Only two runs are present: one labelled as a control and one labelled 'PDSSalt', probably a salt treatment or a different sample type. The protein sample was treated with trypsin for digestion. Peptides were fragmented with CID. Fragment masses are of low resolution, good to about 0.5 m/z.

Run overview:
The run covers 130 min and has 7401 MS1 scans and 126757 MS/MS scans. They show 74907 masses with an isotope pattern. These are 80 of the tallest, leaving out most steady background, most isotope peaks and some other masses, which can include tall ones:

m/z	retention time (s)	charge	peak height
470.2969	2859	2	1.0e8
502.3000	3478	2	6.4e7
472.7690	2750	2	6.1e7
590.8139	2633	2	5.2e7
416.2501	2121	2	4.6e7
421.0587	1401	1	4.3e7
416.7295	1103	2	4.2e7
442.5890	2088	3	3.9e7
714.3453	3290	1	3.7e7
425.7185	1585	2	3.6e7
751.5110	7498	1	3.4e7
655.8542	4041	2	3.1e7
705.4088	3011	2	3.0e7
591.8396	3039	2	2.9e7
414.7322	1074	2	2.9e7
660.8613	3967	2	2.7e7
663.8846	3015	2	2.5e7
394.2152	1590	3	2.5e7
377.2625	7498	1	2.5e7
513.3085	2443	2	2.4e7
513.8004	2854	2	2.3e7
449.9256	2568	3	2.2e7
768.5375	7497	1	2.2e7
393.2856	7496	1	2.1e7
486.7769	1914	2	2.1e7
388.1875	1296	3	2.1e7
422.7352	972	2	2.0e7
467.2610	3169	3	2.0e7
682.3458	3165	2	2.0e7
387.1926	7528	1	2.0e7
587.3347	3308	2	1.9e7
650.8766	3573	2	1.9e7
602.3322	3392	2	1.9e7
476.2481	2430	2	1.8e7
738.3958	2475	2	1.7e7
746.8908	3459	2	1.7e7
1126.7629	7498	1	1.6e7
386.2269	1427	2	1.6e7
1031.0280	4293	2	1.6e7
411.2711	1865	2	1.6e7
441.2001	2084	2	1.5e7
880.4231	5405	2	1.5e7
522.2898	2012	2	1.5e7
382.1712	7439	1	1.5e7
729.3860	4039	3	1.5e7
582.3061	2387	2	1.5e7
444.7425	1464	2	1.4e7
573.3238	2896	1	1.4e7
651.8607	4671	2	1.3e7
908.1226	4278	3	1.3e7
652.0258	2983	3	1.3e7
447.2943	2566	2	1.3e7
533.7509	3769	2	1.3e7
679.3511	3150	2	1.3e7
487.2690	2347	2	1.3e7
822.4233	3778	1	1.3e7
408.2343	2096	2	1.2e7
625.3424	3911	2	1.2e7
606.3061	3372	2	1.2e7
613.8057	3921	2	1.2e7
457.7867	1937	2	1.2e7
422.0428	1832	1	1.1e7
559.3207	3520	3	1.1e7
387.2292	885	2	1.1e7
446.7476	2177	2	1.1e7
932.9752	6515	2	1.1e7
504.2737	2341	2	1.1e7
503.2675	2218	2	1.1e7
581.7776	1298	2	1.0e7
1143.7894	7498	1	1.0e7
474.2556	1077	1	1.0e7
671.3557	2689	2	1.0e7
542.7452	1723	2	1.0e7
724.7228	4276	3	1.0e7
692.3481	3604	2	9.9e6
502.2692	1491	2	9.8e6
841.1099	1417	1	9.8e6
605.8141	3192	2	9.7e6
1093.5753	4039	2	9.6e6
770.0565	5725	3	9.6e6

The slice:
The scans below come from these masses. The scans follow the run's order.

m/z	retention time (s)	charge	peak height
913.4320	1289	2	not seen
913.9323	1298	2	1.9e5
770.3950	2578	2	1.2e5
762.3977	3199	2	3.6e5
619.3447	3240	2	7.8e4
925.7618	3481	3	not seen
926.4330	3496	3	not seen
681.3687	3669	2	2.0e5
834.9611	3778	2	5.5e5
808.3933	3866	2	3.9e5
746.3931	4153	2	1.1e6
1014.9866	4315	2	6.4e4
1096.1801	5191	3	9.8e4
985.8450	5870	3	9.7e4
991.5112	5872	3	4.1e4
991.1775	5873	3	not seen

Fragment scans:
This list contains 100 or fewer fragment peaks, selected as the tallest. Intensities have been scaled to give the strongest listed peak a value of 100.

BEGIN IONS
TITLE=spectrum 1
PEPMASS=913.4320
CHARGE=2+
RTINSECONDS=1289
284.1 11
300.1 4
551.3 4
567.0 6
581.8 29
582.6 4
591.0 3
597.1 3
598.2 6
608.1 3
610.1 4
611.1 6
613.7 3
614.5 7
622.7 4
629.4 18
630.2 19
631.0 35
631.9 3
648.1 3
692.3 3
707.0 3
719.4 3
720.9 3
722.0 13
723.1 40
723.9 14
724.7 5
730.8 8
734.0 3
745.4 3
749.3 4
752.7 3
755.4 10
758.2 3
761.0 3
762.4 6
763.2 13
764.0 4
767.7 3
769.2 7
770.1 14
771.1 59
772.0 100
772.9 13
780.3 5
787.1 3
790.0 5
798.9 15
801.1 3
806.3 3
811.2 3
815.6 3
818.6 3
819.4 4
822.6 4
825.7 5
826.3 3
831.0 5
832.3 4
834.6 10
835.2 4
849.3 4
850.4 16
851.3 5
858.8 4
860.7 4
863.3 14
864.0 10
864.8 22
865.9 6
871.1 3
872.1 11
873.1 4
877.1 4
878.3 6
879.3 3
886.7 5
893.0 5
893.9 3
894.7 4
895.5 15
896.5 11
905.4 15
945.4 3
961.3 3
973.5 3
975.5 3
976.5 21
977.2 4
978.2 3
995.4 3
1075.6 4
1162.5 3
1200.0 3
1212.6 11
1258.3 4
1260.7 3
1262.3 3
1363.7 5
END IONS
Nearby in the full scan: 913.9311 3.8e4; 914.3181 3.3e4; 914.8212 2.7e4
Hits: {"SAAPSEAHVAPSEETSQK": 0.90}
Peaks accounted for: y8 = 905.4; y9 = 976.5; y10 = 1075.6; y11 = 1212.6; y15^2 = 798.9; y16^2 = 834.6; b9 = 850.4; b14 = 1363.7; b9-H2O = 832.3; b9+i = 851.3

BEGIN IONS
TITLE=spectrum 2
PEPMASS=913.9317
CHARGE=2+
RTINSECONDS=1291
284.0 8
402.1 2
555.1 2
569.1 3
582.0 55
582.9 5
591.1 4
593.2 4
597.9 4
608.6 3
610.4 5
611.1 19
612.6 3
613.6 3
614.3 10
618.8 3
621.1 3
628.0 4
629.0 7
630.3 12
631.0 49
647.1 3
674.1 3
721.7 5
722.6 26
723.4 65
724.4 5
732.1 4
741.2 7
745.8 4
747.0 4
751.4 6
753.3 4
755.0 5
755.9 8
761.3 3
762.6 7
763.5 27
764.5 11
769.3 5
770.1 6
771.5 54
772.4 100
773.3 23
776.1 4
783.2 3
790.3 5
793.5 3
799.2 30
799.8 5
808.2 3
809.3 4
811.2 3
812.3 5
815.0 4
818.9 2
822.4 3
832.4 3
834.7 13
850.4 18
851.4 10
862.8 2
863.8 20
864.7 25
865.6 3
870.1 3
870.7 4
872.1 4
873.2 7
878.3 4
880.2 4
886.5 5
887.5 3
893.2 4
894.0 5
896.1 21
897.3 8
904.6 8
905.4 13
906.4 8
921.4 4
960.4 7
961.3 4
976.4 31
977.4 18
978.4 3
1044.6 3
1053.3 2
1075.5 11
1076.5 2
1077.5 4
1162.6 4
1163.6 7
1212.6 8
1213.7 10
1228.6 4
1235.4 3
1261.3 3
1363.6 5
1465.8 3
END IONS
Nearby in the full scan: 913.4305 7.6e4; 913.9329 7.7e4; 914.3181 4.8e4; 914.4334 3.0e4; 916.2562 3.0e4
Hits: {"SAAPSEAHVAPSEETSQK selected as M+1": 0.99}
Peaks accounted for: y7 = 808.2; y8 = 905.4; y9 = 976.4; y10 = 1075.5; y11 = 1212.6; y15^2 = 799.2; y16^2 = 834.7; b7 = 614.3; b8 = 751.4; b9 = 850.4; b10 = 921.4; b14 = 1363.6; y7-H2O = 790.3; b9-H2O = 832.4; a9 = 822.4; a12 = 1077.5; b9+i = 851.4; y8+i = 906.4; y9+i = 977.4; y10+i = 1076.5

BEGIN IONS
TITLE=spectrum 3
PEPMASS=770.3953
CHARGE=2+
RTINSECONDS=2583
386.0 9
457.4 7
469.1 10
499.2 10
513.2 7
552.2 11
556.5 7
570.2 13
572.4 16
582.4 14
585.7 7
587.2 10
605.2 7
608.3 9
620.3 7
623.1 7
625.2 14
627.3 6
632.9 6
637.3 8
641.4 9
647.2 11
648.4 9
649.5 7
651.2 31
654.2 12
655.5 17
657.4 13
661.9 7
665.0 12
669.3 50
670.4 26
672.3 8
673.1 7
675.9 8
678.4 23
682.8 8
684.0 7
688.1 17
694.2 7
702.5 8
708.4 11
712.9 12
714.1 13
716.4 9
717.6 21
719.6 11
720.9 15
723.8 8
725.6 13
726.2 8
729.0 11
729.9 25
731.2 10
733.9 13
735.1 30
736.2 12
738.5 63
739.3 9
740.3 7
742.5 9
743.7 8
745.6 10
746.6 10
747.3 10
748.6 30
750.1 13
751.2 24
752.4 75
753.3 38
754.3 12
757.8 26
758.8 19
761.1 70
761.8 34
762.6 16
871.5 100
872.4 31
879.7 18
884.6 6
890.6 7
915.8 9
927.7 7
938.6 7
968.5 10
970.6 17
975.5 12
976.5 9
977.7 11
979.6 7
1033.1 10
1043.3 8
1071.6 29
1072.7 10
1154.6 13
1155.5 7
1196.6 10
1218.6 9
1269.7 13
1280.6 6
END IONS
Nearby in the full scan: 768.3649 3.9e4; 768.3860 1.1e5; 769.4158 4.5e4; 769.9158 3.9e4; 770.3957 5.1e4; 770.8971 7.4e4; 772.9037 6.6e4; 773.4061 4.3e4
Hits: {"(ac)-AAHM(ox)TVPSDAQLIK": 0.99}
Peaks accounted for: y5 = 572.4; y8 = 871.5; y9 = 970.6; y10 = 1071.6; y11 = 1218.6; y12^2 = 678.4; y13^2 = 714.1; b4 = 469.1; b5 = 570.2; b6 = 669.3; b9 = 968.5; b12 = 1280.6; b5-H2O = 552.2; b6-H2O = 651.2; precursor-H2O^2 = 761.1; y8+i = 872.4; y10+i = 1072.7

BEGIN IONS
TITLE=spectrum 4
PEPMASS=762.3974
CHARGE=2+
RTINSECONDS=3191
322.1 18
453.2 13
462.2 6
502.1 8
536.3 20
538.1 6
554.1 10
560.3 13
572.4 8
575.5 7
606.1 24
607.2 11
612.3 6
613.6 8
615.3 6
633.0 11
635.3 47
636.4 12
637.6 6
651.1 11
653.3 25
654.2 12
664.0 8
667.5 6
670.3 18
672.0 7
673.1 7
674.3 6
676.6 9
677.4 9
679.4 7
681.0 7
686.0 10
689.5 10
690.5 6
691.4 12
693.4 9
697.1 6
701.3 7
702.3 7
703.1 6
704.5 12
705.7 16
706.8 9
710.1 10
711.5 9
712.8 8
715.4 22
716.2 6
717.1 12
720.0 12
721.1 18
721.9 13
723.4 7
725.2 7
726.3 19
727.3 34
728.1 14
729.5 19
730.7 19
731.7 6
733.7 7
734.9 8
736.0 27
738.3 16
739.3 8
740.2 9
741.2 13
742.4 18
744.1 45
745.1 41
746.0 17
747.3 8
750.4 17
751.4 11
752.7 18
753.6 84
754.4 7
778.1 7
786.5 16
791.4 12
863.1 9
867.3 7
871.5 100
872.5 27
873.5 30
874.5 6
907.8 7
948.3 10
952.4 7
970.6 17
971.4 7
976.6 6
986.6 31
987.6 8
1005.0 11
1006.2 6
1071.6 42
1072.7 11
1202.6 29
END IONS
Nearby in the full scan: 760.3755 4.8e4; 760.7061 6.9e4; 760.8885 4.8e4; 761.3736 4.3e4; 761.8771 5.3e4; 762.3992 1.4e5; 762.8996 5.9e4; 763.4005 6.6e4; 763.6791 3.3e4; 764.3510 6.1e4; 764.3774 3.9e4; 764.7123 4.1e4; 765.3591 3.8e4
Compared with scan 3, the neutral mass is about 16.00 Da lighter. Recurring here: that scan's y5, y8, y9 and y10. Moved by the same mass: scan 3's b4 to 453.2, b5 to 554.1, b6 to 653.3, b9 to 952.4, y11 to 1202.6.
Hits: {"(ac)-AAHMTVPSDAQLIK": 0.99}
Peaks accounted for: y5 = 572.4; y8 = 871.5; y9 = 970.6; y10 = 1071.6; y11 = 1202.6; b3 = 322.1; b4 = 453.2; b5 = 554.1; b6 = 653.3; b7 = 750.4; b9 = 952.4; b5-H2O = 536.3; b6-H2O = 635.3; precursor-H2O^2 = 753.6; b6-H2O+i = 636.4; b6+i = 654.2; y8+i = 872.5; y9+i = 971.4; y10+i = 1072.7

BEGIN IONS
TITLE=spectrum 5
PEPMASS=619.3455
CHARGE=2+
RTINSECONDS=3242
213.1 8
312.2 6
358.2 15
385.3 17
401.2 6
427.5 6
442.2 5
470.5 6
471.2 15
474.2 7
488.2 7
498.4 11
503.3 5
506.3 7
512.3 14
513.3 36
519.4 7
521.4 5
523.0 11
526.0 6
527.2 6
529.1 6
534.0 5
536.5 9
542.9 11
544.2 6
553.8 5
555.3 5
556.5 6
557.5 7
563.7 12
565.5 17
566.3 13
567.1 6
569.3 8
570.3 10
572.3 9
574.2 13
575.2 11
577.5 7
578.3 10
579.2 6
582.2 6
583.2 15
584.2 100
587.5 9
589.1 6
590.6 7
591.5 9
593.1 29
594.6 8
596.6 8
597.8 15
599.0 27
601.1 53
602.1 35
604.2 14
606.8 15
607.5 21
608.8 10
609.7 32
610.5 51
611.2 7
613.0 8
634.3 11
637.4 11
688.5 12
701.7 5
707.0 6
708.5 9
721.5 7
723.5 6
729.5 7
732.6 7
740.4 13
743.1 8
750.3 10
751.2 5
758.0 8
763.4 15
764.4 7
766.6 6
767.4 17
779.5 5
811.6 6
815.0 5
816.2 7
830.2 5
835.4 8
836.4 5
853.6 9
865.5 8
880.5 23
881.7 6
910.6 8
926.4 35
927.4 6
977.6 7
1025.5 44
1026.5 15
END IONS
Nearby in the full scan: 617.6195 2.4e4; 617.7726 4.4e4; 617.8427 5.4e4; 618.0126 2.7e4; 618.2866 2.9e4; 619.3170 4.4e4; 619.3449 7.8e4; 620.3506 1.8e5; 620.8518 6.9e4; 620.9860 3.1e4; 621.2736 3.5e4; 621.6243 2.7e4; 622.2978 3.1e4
Hits: {"VLVYEYLPNK": 0.99}
Peaks accounted for: y3 = 358.2; y4 = 471.2; y5 = 634.3; y6 = 763.4; y7 = 926.4; y8 = 1025.5; y8^2 = 513.3; b2 = 213.1; b3 = 312.2; b5 = 604.2; b6 = 767.4; b7 = 880.5; b8 = 977.6; precursor-H2O^2 = 610.5; y6+i = 764.4; b7+i = 881.7; y7+i = 927.4; y8+i = 1026.5

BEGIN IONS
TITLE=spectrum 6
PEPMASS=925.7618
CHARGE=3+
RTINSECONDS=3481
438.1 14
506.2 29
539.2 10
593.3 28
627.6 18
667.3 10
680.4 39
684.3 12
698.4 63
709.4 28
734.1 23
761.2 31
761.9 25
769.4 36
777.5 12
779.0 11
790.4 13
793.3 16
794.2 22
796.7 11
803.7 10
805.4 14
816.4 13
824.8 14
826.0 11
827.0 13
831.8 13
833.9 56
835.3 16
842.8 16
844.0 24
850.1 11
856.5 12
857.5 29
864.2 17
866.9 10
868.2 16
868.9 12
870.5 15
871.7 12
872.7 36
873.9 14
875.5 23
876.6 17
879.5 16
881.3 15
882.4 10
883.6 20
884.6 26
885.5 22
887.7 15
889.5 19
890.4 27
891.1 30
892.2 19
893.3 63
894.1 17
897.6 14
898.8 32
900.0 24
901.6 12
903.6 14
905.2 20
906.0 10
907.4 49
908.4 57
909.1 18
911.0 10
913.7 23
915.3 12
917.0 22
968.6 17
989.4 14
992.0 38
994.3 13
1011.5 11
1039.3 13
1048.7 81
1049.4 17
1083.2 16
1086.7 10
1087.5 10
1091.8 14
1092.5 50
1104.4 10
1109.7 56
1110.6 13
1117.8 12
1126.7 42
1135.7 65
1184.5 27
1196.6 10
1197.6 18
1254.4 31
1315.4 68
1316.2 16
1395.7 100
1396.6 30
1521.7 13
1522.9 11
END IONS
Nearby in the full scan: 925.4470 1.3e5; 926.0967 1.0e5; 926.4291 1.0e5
Hits: {"RAEPDDPTGADEPDLSGC(cam)VLSSPYVK": 0.99}
Peaks accounted for: y4 = 506.2; y5 = 593.3; y6 = 680.4; y7 = 793.3; y10 = 1109.7; y11 = 1196.6; y14 = 1521.7; y14^2 = 761.2; y16^2 = 883.6; b6 = 684.3; b12 = 1254.4; b14^2 = 734.1; b15^2 = 790.4; b16^2 = 833.9; b19^2 = 992.0; b20^2 = 1048.7; b22^2 = 1135.7; b25^2 = 1315.4; b22-H2O^2 = 1126.7; y10+i = 1110.6; y14+i = 1522.9

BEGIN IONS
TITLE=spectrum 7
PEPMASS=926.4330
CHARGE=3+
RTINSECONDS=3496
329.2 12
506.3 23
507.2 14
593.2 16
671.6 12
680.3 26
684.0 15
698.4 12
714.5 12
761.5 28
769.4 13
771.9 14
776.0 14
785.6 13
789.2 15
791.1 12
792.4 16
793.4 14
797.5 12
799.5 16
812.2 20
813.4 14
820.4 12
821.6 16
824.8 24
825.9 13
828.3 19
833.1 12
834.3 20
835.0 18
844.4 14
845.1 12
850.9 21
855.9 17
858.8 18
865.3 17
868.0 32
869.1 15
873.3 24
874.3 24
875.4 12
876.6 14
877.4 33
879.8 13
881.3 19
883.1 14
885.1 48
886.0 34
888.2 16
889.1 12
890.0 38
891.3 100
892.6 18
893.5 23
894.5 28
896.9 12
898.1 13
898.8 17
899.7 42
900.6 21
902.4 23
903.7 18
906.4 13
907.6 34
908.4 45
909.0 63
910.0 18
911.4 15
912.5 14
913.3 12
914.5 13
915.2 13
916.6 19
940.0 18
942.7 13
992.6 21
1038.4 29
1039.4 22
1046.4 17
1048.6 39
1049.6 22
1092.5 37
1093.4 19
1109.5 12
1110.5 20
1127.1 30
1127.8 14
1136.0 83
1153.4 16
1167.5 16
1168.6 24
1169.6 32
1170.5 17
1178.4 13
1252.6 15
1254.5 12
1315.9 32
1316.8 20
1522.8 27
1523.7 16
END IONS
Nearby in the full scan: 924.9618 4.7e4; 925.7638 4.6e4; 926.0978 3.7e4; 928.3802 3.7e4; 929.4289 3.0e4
Hits: {"RAEPDDPTGADEPDLSGC(cam)VLSSPYVK selected as M+2": 0.90}
Peaks accounted for: y4 = 506.3; y5 = 593.2; y6 = 680.3; y8 = 892.6; y10 = 1109.5; y14^2 = 761.5; y20^2 = 1046.4; b12 = 1254.5; b18^2 = 942.7; b20^2 = 1048.6; b22^2 = 1136.0; a3 = 329.2

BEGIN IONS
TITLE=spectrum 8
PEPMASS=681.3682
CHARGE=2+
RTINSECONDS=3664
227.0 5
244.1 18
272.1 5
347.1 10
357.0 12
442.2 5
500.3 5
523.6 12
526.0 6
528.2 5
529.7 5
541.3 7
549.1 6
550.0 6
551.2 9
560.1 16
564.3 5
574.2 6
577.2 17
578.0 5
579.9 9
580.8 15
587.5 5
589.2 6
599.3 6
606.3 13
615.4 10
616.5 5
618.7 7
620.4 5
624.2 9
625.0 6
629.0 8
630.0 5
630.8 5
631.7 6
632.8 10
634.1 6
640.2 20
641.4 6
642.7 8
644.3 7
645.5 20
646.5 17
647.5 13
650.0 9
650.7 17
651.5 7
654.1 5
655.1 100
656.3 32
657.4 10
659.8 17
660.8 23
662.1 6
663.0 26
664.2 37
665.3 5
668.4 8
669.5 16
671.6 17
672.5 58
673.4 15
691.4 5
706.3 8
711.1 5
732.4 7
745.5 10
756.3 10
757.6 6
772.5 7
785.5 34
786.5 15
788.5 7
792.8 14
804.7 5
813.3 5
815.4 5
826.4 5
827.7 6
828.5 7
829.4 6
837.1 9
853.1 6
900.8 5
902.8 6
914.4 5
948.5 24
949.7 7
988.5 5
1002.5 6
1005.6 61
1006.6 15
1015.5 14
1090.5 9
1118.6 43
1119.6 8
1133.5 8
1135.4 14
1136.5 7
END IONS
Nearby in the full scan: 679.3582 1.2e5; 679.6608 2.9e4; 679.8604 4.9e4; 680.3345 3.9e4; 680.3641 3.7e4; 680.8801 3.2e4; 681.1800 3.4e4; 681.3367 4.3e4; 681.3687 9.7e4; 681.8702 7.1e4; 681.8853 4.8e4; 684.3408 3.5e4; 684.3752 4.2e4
Hits: {"DQLGYEPIVSLK": 0.99}
Peaks accounted for: y3 = 347.1; y7 = 785.5; y8 = 948.5; y9 = 1005.6; y10 = 1118.6; b2 = 244.1; b3 = 357.0; b5 = 577.2; b6 = 706.3; b9 = 1015.5; y5-H2O = 541.3; y9-NH3 = 988.5; b2-NH3 = 227.0; y10^2 or b5-NH3 = 560.1; precursor-H2O^2 = 672.5; b5+i = 578.0; y7+i = 786.5; y8+i = 949.7; y9+i = 1006.6; y10+i = 1119.6

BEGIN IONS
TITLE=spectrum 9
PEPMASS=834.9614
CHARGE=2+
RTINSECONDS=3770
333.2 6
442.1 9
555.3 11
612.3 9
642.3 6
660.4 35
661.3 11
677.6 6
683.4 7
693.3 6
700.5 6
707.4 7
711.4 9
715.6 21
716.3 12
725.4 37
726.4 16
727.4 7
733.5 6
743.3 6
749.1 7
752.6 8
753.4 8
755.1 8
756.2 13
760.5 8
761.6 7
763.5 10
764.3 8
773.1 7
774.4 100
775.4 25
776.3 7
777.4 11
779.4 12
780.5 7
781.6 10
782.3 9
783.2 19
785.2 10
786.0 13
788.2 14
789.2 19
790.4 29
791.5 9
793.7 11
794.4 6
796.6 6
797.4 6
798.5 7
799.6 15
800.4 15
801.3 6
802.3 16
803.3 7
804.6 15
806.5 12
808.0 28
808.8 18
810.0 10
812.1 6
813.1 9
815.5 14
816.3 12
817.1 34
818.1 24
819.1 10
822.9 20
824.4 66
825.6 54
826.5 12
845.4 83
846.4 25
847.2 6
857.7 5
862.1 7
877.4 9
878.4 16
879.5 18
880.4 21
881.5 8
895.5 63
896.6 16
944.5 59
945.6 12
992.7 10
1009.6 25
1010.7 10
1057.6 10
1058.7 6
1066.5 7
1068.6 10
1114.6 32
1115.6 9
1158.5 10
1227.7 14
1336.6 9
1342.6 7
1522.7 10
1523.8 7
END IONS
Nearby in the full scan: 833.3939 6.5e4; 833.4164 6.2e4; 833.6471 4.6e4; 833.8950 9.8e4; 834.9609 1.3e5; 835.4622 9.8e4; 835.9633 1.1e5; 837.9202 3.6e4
Hits: {"AAALDLGLVANPTESVK": 0.99}
Peaks accounted for: y3 = 333.2; y6 = 660.4; y7 = 774.4; y8 = 845.4; y9 = 944.5; y10 = 1057.6; y11 = 1114.6; y12 = 1227.7; y13 = 1342.6; y16^2 = 799.6; b5 = 442.1; b6 = 555.3; b7 = 612.3; b8 = 725.4; b9 = 824.4; b10 = 895.5; b11 = 1009.6; b14 = 1336.6; b16 = 1522.7; y6-H2O = 642.3; b8-H2O = 707.4; b9-H2O = 806.5; a9 = 796.6; y6+i = 661.3; b8+i = 726.4; y7+i = 775.4; y8+i = 846.4; b10+i = 896.6; y9+i = 945.6; b11+i = 1010.7; y10+i = 1058.7; y11+i = 1115.6; b16+i = 1523.8

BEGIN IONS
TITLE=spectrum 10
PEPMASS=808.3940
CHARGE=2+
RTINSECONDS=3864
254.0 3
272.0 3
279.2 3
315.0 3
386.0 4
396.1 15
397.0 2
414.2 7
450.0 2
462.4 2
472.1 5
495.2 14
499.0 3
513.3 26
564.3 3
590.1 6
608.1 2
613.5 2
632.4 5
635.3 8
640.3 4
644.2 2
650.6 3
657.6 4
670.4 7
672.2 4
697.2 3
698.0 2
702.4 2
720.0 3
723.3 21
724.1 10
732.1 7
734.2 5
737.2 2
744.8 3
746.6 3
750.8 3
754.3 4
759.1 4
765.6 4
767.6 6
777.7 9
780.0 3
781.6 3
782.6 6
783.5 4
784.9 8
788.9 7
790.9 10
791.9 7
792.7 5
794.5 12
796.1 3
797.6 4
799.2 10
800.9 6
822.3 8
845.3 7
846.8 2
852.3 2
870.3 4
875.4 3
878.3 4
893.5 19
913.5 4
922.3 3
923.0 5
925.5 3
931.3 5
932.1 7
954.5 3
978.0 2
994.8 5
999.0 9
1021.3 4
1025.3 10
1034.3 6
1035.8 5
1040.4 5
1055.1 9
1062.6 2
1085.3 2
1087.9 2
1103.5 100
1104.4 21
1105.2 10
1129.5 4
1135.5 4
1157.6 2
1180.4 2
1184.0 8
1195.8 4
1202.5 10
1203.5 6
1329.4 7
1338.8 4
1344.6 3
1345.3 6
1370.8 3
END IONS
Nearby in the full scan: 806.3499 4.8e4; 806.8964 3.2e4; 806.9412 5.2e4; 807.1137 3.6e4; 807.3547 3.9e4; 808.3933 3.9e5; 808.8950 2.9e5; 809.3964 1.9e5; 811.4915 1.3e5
Hits: {"SLAAAVPLAVDGESSDN": 0.90}
Peaks accounted for: y6 = 608.1; y7 = 723.3; y8 = 822.3; y11 = 1103.5; y12 = 1202.5; y14 = 1344.6; b3 = 272.0; b5 = 414.2; b6 = 513.3; b9 = 794.5; b10 = 893.5; y6-H2O = 590.1; y9-H2O = 875.4; b5-H2O = 396.1; precursor-H2O^2 = 799.2; b5-H2O+i = 397.0; y11+i = 1104.4; y12+i = 1203.5

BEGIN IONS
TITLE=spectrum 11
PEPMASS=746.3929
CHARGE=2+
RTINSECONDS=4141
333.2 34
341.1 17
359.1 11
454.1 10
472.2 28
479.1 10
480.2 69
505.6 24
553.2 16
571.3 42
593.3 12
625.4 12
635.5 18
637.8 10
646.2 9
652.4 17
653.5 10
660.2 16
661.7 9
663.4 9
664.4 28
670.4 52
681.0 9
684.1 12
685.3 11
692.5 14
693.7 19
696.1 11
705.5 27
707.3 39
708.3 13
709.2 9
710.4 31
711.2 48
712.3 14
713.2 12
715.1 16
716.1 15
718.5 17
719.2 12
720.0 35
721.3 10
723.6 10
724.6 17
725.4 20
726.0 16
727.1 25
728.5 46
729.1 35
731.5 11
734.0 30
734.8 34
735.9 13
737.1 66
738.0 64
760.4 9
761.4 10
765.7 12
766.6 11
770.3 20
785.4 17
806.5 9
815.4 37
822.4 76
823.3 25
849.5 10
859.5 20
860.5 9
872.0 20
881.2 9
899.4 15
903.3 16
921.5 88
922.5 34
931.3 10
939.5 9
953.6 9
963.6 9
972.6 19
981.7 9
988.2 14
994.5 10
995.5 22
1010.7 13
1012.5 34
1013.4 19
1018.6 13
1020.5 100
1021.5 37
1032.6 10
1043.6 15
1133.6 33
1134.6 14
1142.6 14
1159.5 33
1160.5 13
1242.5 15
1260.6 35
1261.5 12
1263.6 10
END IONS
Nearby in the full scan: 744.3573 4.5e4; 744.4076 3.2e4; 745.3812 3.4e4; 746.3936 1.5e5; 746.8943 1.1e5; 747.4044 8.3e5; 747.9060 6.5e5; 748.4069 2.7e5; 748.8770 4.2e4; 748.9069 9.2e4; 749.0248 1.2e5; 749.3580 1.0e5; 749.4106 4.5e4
Hits: {"GDSVIVVDNLFTGR": 0.99}
Peaks accounted for: y3 = 333.2; y4 = 480.2; y5 = 593.3; y6 = 707.3; y7 = 822.4; y8 = 921.5; y9 = 1020.5; y10 = 1133.6; b4 = 359.1; b5 = 472.2; b6 = 571.3; b7 = 670.4; b8 = 785.4; b9 = 899.4; b10 = 1012.5; b11 = 1159.5; b12 = 1260.6; b4-H2O = 341.1; b5-H2O = 454.1; b6-H2O = 553.2; b10-H2O = 994.5; b10-NH3 = 995.5; precursor-H2O^2 = 737.1; y6+i = 708.3; y7+i = 823.3; y8+i = 922.5; b10+i = 1013.4; y9+i = 1021.5; y10+i = 1134.6; b11+i = 1160.5; b12+i = 1261.5

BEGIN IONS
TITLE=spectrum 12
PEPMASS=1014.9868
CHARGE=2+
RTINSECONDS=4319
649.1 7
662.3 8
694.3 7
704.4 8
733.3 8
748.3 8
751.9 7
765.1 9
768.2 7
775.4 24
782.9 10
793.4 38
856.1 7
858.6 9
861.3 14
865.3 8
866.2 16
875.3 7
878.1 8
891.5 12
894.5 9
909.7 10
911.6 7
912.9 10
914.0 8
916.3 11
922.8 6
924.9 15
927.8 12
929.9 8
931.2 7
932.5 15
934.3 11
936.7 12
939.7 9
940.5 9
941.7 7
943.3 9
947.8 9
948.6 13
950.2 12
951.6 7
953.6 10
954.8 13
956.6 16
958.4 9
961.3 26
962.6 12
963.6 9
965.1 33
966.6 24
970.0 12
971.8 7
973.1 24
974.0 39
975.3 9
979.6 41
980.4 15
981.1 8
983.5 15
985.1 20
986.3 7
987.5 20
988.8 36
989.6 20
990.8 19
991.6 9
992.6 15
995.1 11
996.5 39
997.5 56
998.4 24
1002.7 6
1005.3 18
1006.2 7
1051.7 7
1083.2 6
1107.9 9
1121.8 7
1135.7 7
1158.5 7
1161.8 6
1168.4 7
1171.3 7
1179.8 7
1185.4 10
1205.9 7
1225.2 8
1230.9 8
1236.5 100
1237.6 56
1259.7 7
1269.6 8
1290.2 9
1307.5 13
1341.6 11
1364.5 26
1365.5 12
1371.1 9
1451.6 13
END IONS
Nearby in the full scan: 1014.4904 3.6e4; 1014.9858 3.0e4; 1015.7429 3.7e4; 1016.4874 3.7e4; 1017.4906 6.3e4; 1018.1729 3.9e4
Hits: {"VFAFLSGAPDYGDGQLDTR": 0.99}
Peaks accounted for: y8 = 861.3; y11 = 1236.5; y12 = 1307.5; y13 = 1364.5; y14 = 1451.6; b8 = 793.4; b10 = 1005.3; b11 = 1168.4; b7-H2O = 704.4; b8-H2O = 775.4; b10-H2O = 987.5; a7 = 694.3; b10+i = 1006.2; y11+i = 1237.6; y13+i = 1365.5

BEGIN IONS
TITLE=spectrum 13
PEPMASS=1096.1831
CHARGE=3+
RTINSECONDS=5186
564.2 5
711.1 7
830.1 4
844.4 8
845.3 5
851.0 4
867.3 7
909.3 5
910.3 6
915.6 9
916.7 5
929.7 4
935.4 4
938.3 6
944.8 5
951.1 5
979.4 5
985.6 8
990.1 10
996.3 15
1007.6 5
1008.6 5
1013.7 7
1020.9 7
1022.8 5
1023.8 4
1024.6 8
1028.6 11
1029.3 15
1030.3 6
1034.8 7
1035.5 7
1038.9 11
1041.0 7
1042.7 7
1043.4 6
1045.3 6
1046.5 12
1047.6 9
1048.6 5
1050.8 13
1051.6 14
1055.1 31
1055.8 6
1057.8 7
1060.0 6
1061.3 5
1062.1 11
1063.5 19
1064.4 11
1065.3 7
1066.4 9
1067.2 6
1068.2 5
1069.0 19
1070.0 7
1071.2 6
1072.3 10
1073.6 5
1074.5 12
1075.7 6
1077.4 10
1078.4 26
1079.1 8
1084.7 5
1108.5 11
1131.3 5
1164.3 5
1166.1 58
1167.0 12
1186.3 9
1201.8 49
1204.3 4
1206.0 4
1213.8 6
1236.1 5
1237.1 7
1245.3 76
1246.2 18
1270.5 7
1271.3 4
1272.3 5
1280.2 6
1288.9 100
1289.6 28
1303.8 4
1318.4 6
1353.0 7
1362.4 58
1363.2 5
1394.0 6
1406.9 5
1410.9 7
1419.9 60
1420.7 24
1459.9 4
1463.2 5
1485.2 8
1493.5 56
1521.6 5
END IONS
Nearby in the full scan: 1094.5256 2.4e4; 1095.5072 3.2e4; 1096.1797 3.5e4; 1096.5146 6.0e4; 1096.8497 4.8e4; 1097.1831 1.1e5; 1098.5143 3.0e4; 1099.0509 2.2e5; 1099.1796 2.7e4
Hits: {"DSVFDFSSADDSLAAAAEDSSFSLVDAKPPPK": 0.90}
Peaks accounted for: y10 = 1051.6; y18^2 = 915.6; y19^2 = 951.1; y20^2 = 1007.6; y22^2 = 1108.5; y23^2 = 1166.1; y24^2 = 1201.8; y25^2 = 1245.3; y26^2 = 1288.9; y27^2 = 1362.4; y28^2 = 1419.9; y29^2 = 1493.5; b5 = 564.2; b11 = 1186.3; b8-H2O = 867.3

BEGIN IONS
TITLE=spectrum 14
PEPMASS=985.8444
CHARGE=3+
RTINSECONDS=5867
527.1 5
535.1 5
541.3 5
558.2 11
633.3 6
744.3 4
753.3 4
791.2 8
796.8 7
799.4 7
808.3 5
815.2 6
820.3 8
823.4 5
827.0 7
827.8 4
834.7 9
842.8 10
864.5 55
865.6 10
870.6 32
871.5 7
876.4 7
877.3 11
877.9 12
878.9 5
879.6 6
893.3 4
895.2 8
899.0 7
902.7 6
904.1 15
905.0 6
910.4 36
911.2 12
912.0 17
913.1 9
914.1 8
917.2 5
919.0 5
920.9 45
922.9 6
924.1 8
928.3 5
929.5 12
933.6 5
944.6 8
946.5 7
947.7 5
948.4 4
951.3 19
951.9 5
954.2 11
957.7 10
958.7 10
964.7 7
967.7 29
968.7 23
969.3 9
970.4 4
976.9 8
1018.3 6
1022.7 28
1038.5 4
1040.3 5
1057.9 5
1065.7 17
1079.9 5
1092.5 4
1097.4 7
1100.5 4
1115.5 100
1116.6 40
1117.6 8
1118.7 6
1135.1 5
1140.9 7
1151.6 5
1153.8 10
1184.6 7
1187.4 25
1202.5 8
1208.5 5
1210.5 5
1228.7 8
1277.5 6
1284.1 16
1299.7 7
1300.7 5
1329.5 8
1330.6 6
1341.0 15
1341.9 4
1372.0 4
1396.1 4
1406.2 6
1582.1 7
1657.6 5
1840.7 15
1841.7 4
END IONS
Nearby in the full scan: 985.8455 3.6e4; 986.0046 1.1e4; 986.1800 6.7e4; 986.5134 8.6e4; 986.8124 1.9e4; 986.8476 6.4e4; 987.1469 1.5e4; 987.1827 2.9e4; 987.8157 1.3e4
Hits: {"VSQLLSDVADSSPDLEALPQGLSMLLEK": 0.90}
Peaks accounted for: y5 = 633.3; y9 = 1018.3; y10 = 1115.5; y11 = 1228.7; y16^2 = 877.9; b5 = 541.3; b12 = 1202.5; b17^2 = 864.5; b19^2 = 969.3; b25^2 = 1284.1; b26^2 = 1341.0; y10^2 or b11^2 = 558.2; b18-H2O^2 or y17-H2O^2 = 912.0; y17^2 or b18^2 = 920.9; b18 or y17 = 1840.7; y10+i = 1116.6

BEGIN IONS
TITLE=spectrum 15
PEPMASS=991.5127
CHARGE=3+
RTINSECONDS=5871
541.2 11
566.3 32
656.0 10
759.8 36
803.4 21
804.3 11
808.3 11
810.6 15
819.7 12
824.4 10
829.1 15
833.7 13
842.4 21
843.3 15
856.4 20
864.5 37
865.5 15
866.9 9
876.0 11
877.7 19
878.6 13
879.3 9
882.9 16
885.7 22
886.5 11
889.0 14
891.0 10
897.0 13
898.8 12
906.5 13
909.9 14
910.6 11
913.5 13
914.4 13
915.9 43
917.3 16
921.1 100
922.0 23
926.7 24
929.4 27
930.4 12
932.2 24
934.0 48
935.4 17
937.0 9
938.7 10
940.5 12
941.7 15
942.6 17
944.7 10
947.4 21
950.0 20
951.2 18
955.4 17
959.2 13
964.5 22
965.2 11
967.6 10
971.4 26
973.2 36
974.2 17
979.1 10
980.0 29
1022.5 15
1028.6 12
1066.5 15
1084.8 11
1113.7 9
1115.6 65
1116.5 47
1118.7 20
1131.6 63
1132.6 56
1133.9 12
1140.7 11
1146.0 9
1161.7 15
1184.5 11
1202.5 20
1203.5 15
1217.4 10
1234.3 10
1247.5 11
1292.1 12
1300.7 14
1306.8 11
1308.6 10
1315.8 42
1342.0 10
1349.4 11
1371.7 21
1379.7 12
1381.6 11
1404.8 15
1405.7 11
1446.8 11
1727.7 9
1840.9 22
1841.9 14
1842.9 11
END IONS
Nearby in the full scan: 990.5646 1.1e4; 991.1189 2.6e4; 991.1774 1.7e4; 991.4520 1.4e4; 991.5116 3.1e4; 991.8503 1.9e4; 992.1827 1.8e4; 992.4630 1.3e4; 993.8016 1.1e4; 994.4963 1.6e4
Hits: {"VSQLLSDVADSSPDLEALPQGLSM(ox)LLEK selected as M+1": 0.90}
Peaks accounted for: y8 = 906.5; y10 = 1131.6; y10^2 = 566.3; y12 = 1315.8; y16^2 = 885.7; y17^2 = 929.4; b8 = 842.4; b9 = 913.5; b10 = 1028.6; b11 = 1115.6; b12 = 1202.5; b16^2 = 829.1; b17^2 = 864.5; b18 = 1840.9; b18^2 = 921.1; b22^2 = 1118.7; b25^2 = 1292.1; b11+i = 1116.5; y10+i = 1132.6; b12+i = 1203.5; b18+i = 1841.9

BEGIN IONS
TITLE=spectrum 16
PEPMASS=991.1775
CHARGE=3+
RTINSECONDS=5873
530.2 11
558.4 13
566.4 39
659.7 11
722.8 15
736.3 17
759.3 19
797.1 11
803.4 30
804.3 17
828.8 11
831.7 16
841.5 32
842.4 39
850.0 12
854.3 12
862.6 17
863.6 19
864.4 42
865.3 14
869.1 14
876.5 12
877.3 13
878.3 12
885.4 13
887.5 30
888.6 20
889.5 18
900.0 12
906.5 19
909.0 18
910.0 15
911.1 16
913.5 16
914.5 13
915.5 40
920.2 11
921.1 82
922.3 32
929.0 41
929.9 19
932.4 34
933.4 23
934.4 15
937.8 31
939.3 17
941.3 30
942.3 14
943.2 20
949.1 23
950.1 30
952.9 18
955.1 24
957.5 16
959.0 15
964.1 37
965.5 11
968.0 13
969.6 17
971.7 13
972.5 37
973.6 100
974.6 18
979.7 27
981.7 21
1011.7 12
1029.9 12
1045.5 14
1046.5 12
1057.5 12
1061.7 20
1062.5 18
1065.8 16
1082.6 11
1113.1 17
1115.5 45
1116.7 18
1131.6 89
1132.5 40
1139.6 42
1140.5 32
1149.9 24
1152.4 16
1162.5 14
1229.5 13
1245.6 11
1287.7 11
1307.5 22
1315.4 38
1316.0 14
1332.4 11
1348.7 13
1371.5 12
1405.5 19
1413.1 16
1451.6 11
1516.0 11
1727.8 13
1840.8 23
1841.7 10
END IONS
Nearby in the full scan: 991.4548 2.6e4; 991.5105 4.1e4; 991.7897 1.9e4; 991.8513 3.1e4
Against scan 14, this peptide measures about 16.00 Da heavier. Shared peaks include scan 14's b17^2 and b19^2. Moved by the same mass, divided by the ion's charge: scan 14's b26^2 to 1348.7, y10 to 1131.6.
Hits: {"VSQLLSDVADSSPDLEALPQGLSM(ox)LLEK": 0.90}
Peaks accounted for: y6 = 736.3; y8 = 906.5; y10 = 1131.6; y10^2 = 566.4; y12 = 1315.4; y17^2 = 929.0; y18^2 = 972.5; y19^2 = 1029.9; y20^2 = 1065.8; b8 = 842.4; b9 = 913.5; b17 = 1727.8; b17^2 = 864.4; b18 = 1840.8; b18^2 = 921.1; b19^2 = 969.6; b26^2 = 1348.7; b27^2 = 1413.1; y16^2 or a9 = 885.4; b11 or y21^2 = 1115.5; y10+i = 1132.5; b18+i = 1841.7

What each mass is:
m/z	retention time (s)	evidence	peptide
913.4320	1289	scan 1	SAAPSEAHVAPSEETSQK
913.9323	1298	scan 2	SAAPSEAHVAPSEETSQK selected as M+1
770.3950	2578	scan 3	(ac)-AAHM(ox)TVPSDAQLIK
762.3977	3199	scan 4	(ac)-AAHMTVPSDAQLIK
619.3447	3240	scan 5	VLVYEYLPNK
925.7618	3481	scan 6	RAEPDDPTGADEPDLSGC(cam)VLSSPYVK
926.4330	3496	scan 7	RAEPDDPTGADEPDLSGC(cam)VLSSPYVK selected as M+2
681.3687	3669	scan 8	DQLGYEPIVSLK
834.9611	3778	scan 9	AAALDLGLVANPTESVK
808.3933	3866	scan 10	SLAAAVPLAVDGESSDN
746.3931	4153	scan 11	GDSVIVVDNLFTGR
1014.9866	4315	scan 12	VFAFLSGAPDYGDGQLDTR
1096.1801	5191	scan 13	DSVFDFSSADDSLAAAAEDSSFSLVDAKPPPK
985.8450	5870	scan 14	VSQLLSDVADSSPDLEALPQGLSMLLEK
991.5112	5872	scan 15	VSQLLSDVADSSPDLEALPQGLSM(ox)LLEK selected as M+1
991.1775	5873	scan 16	VSQLLSDVADSSPDLEALPQGLSM(ox)LLEK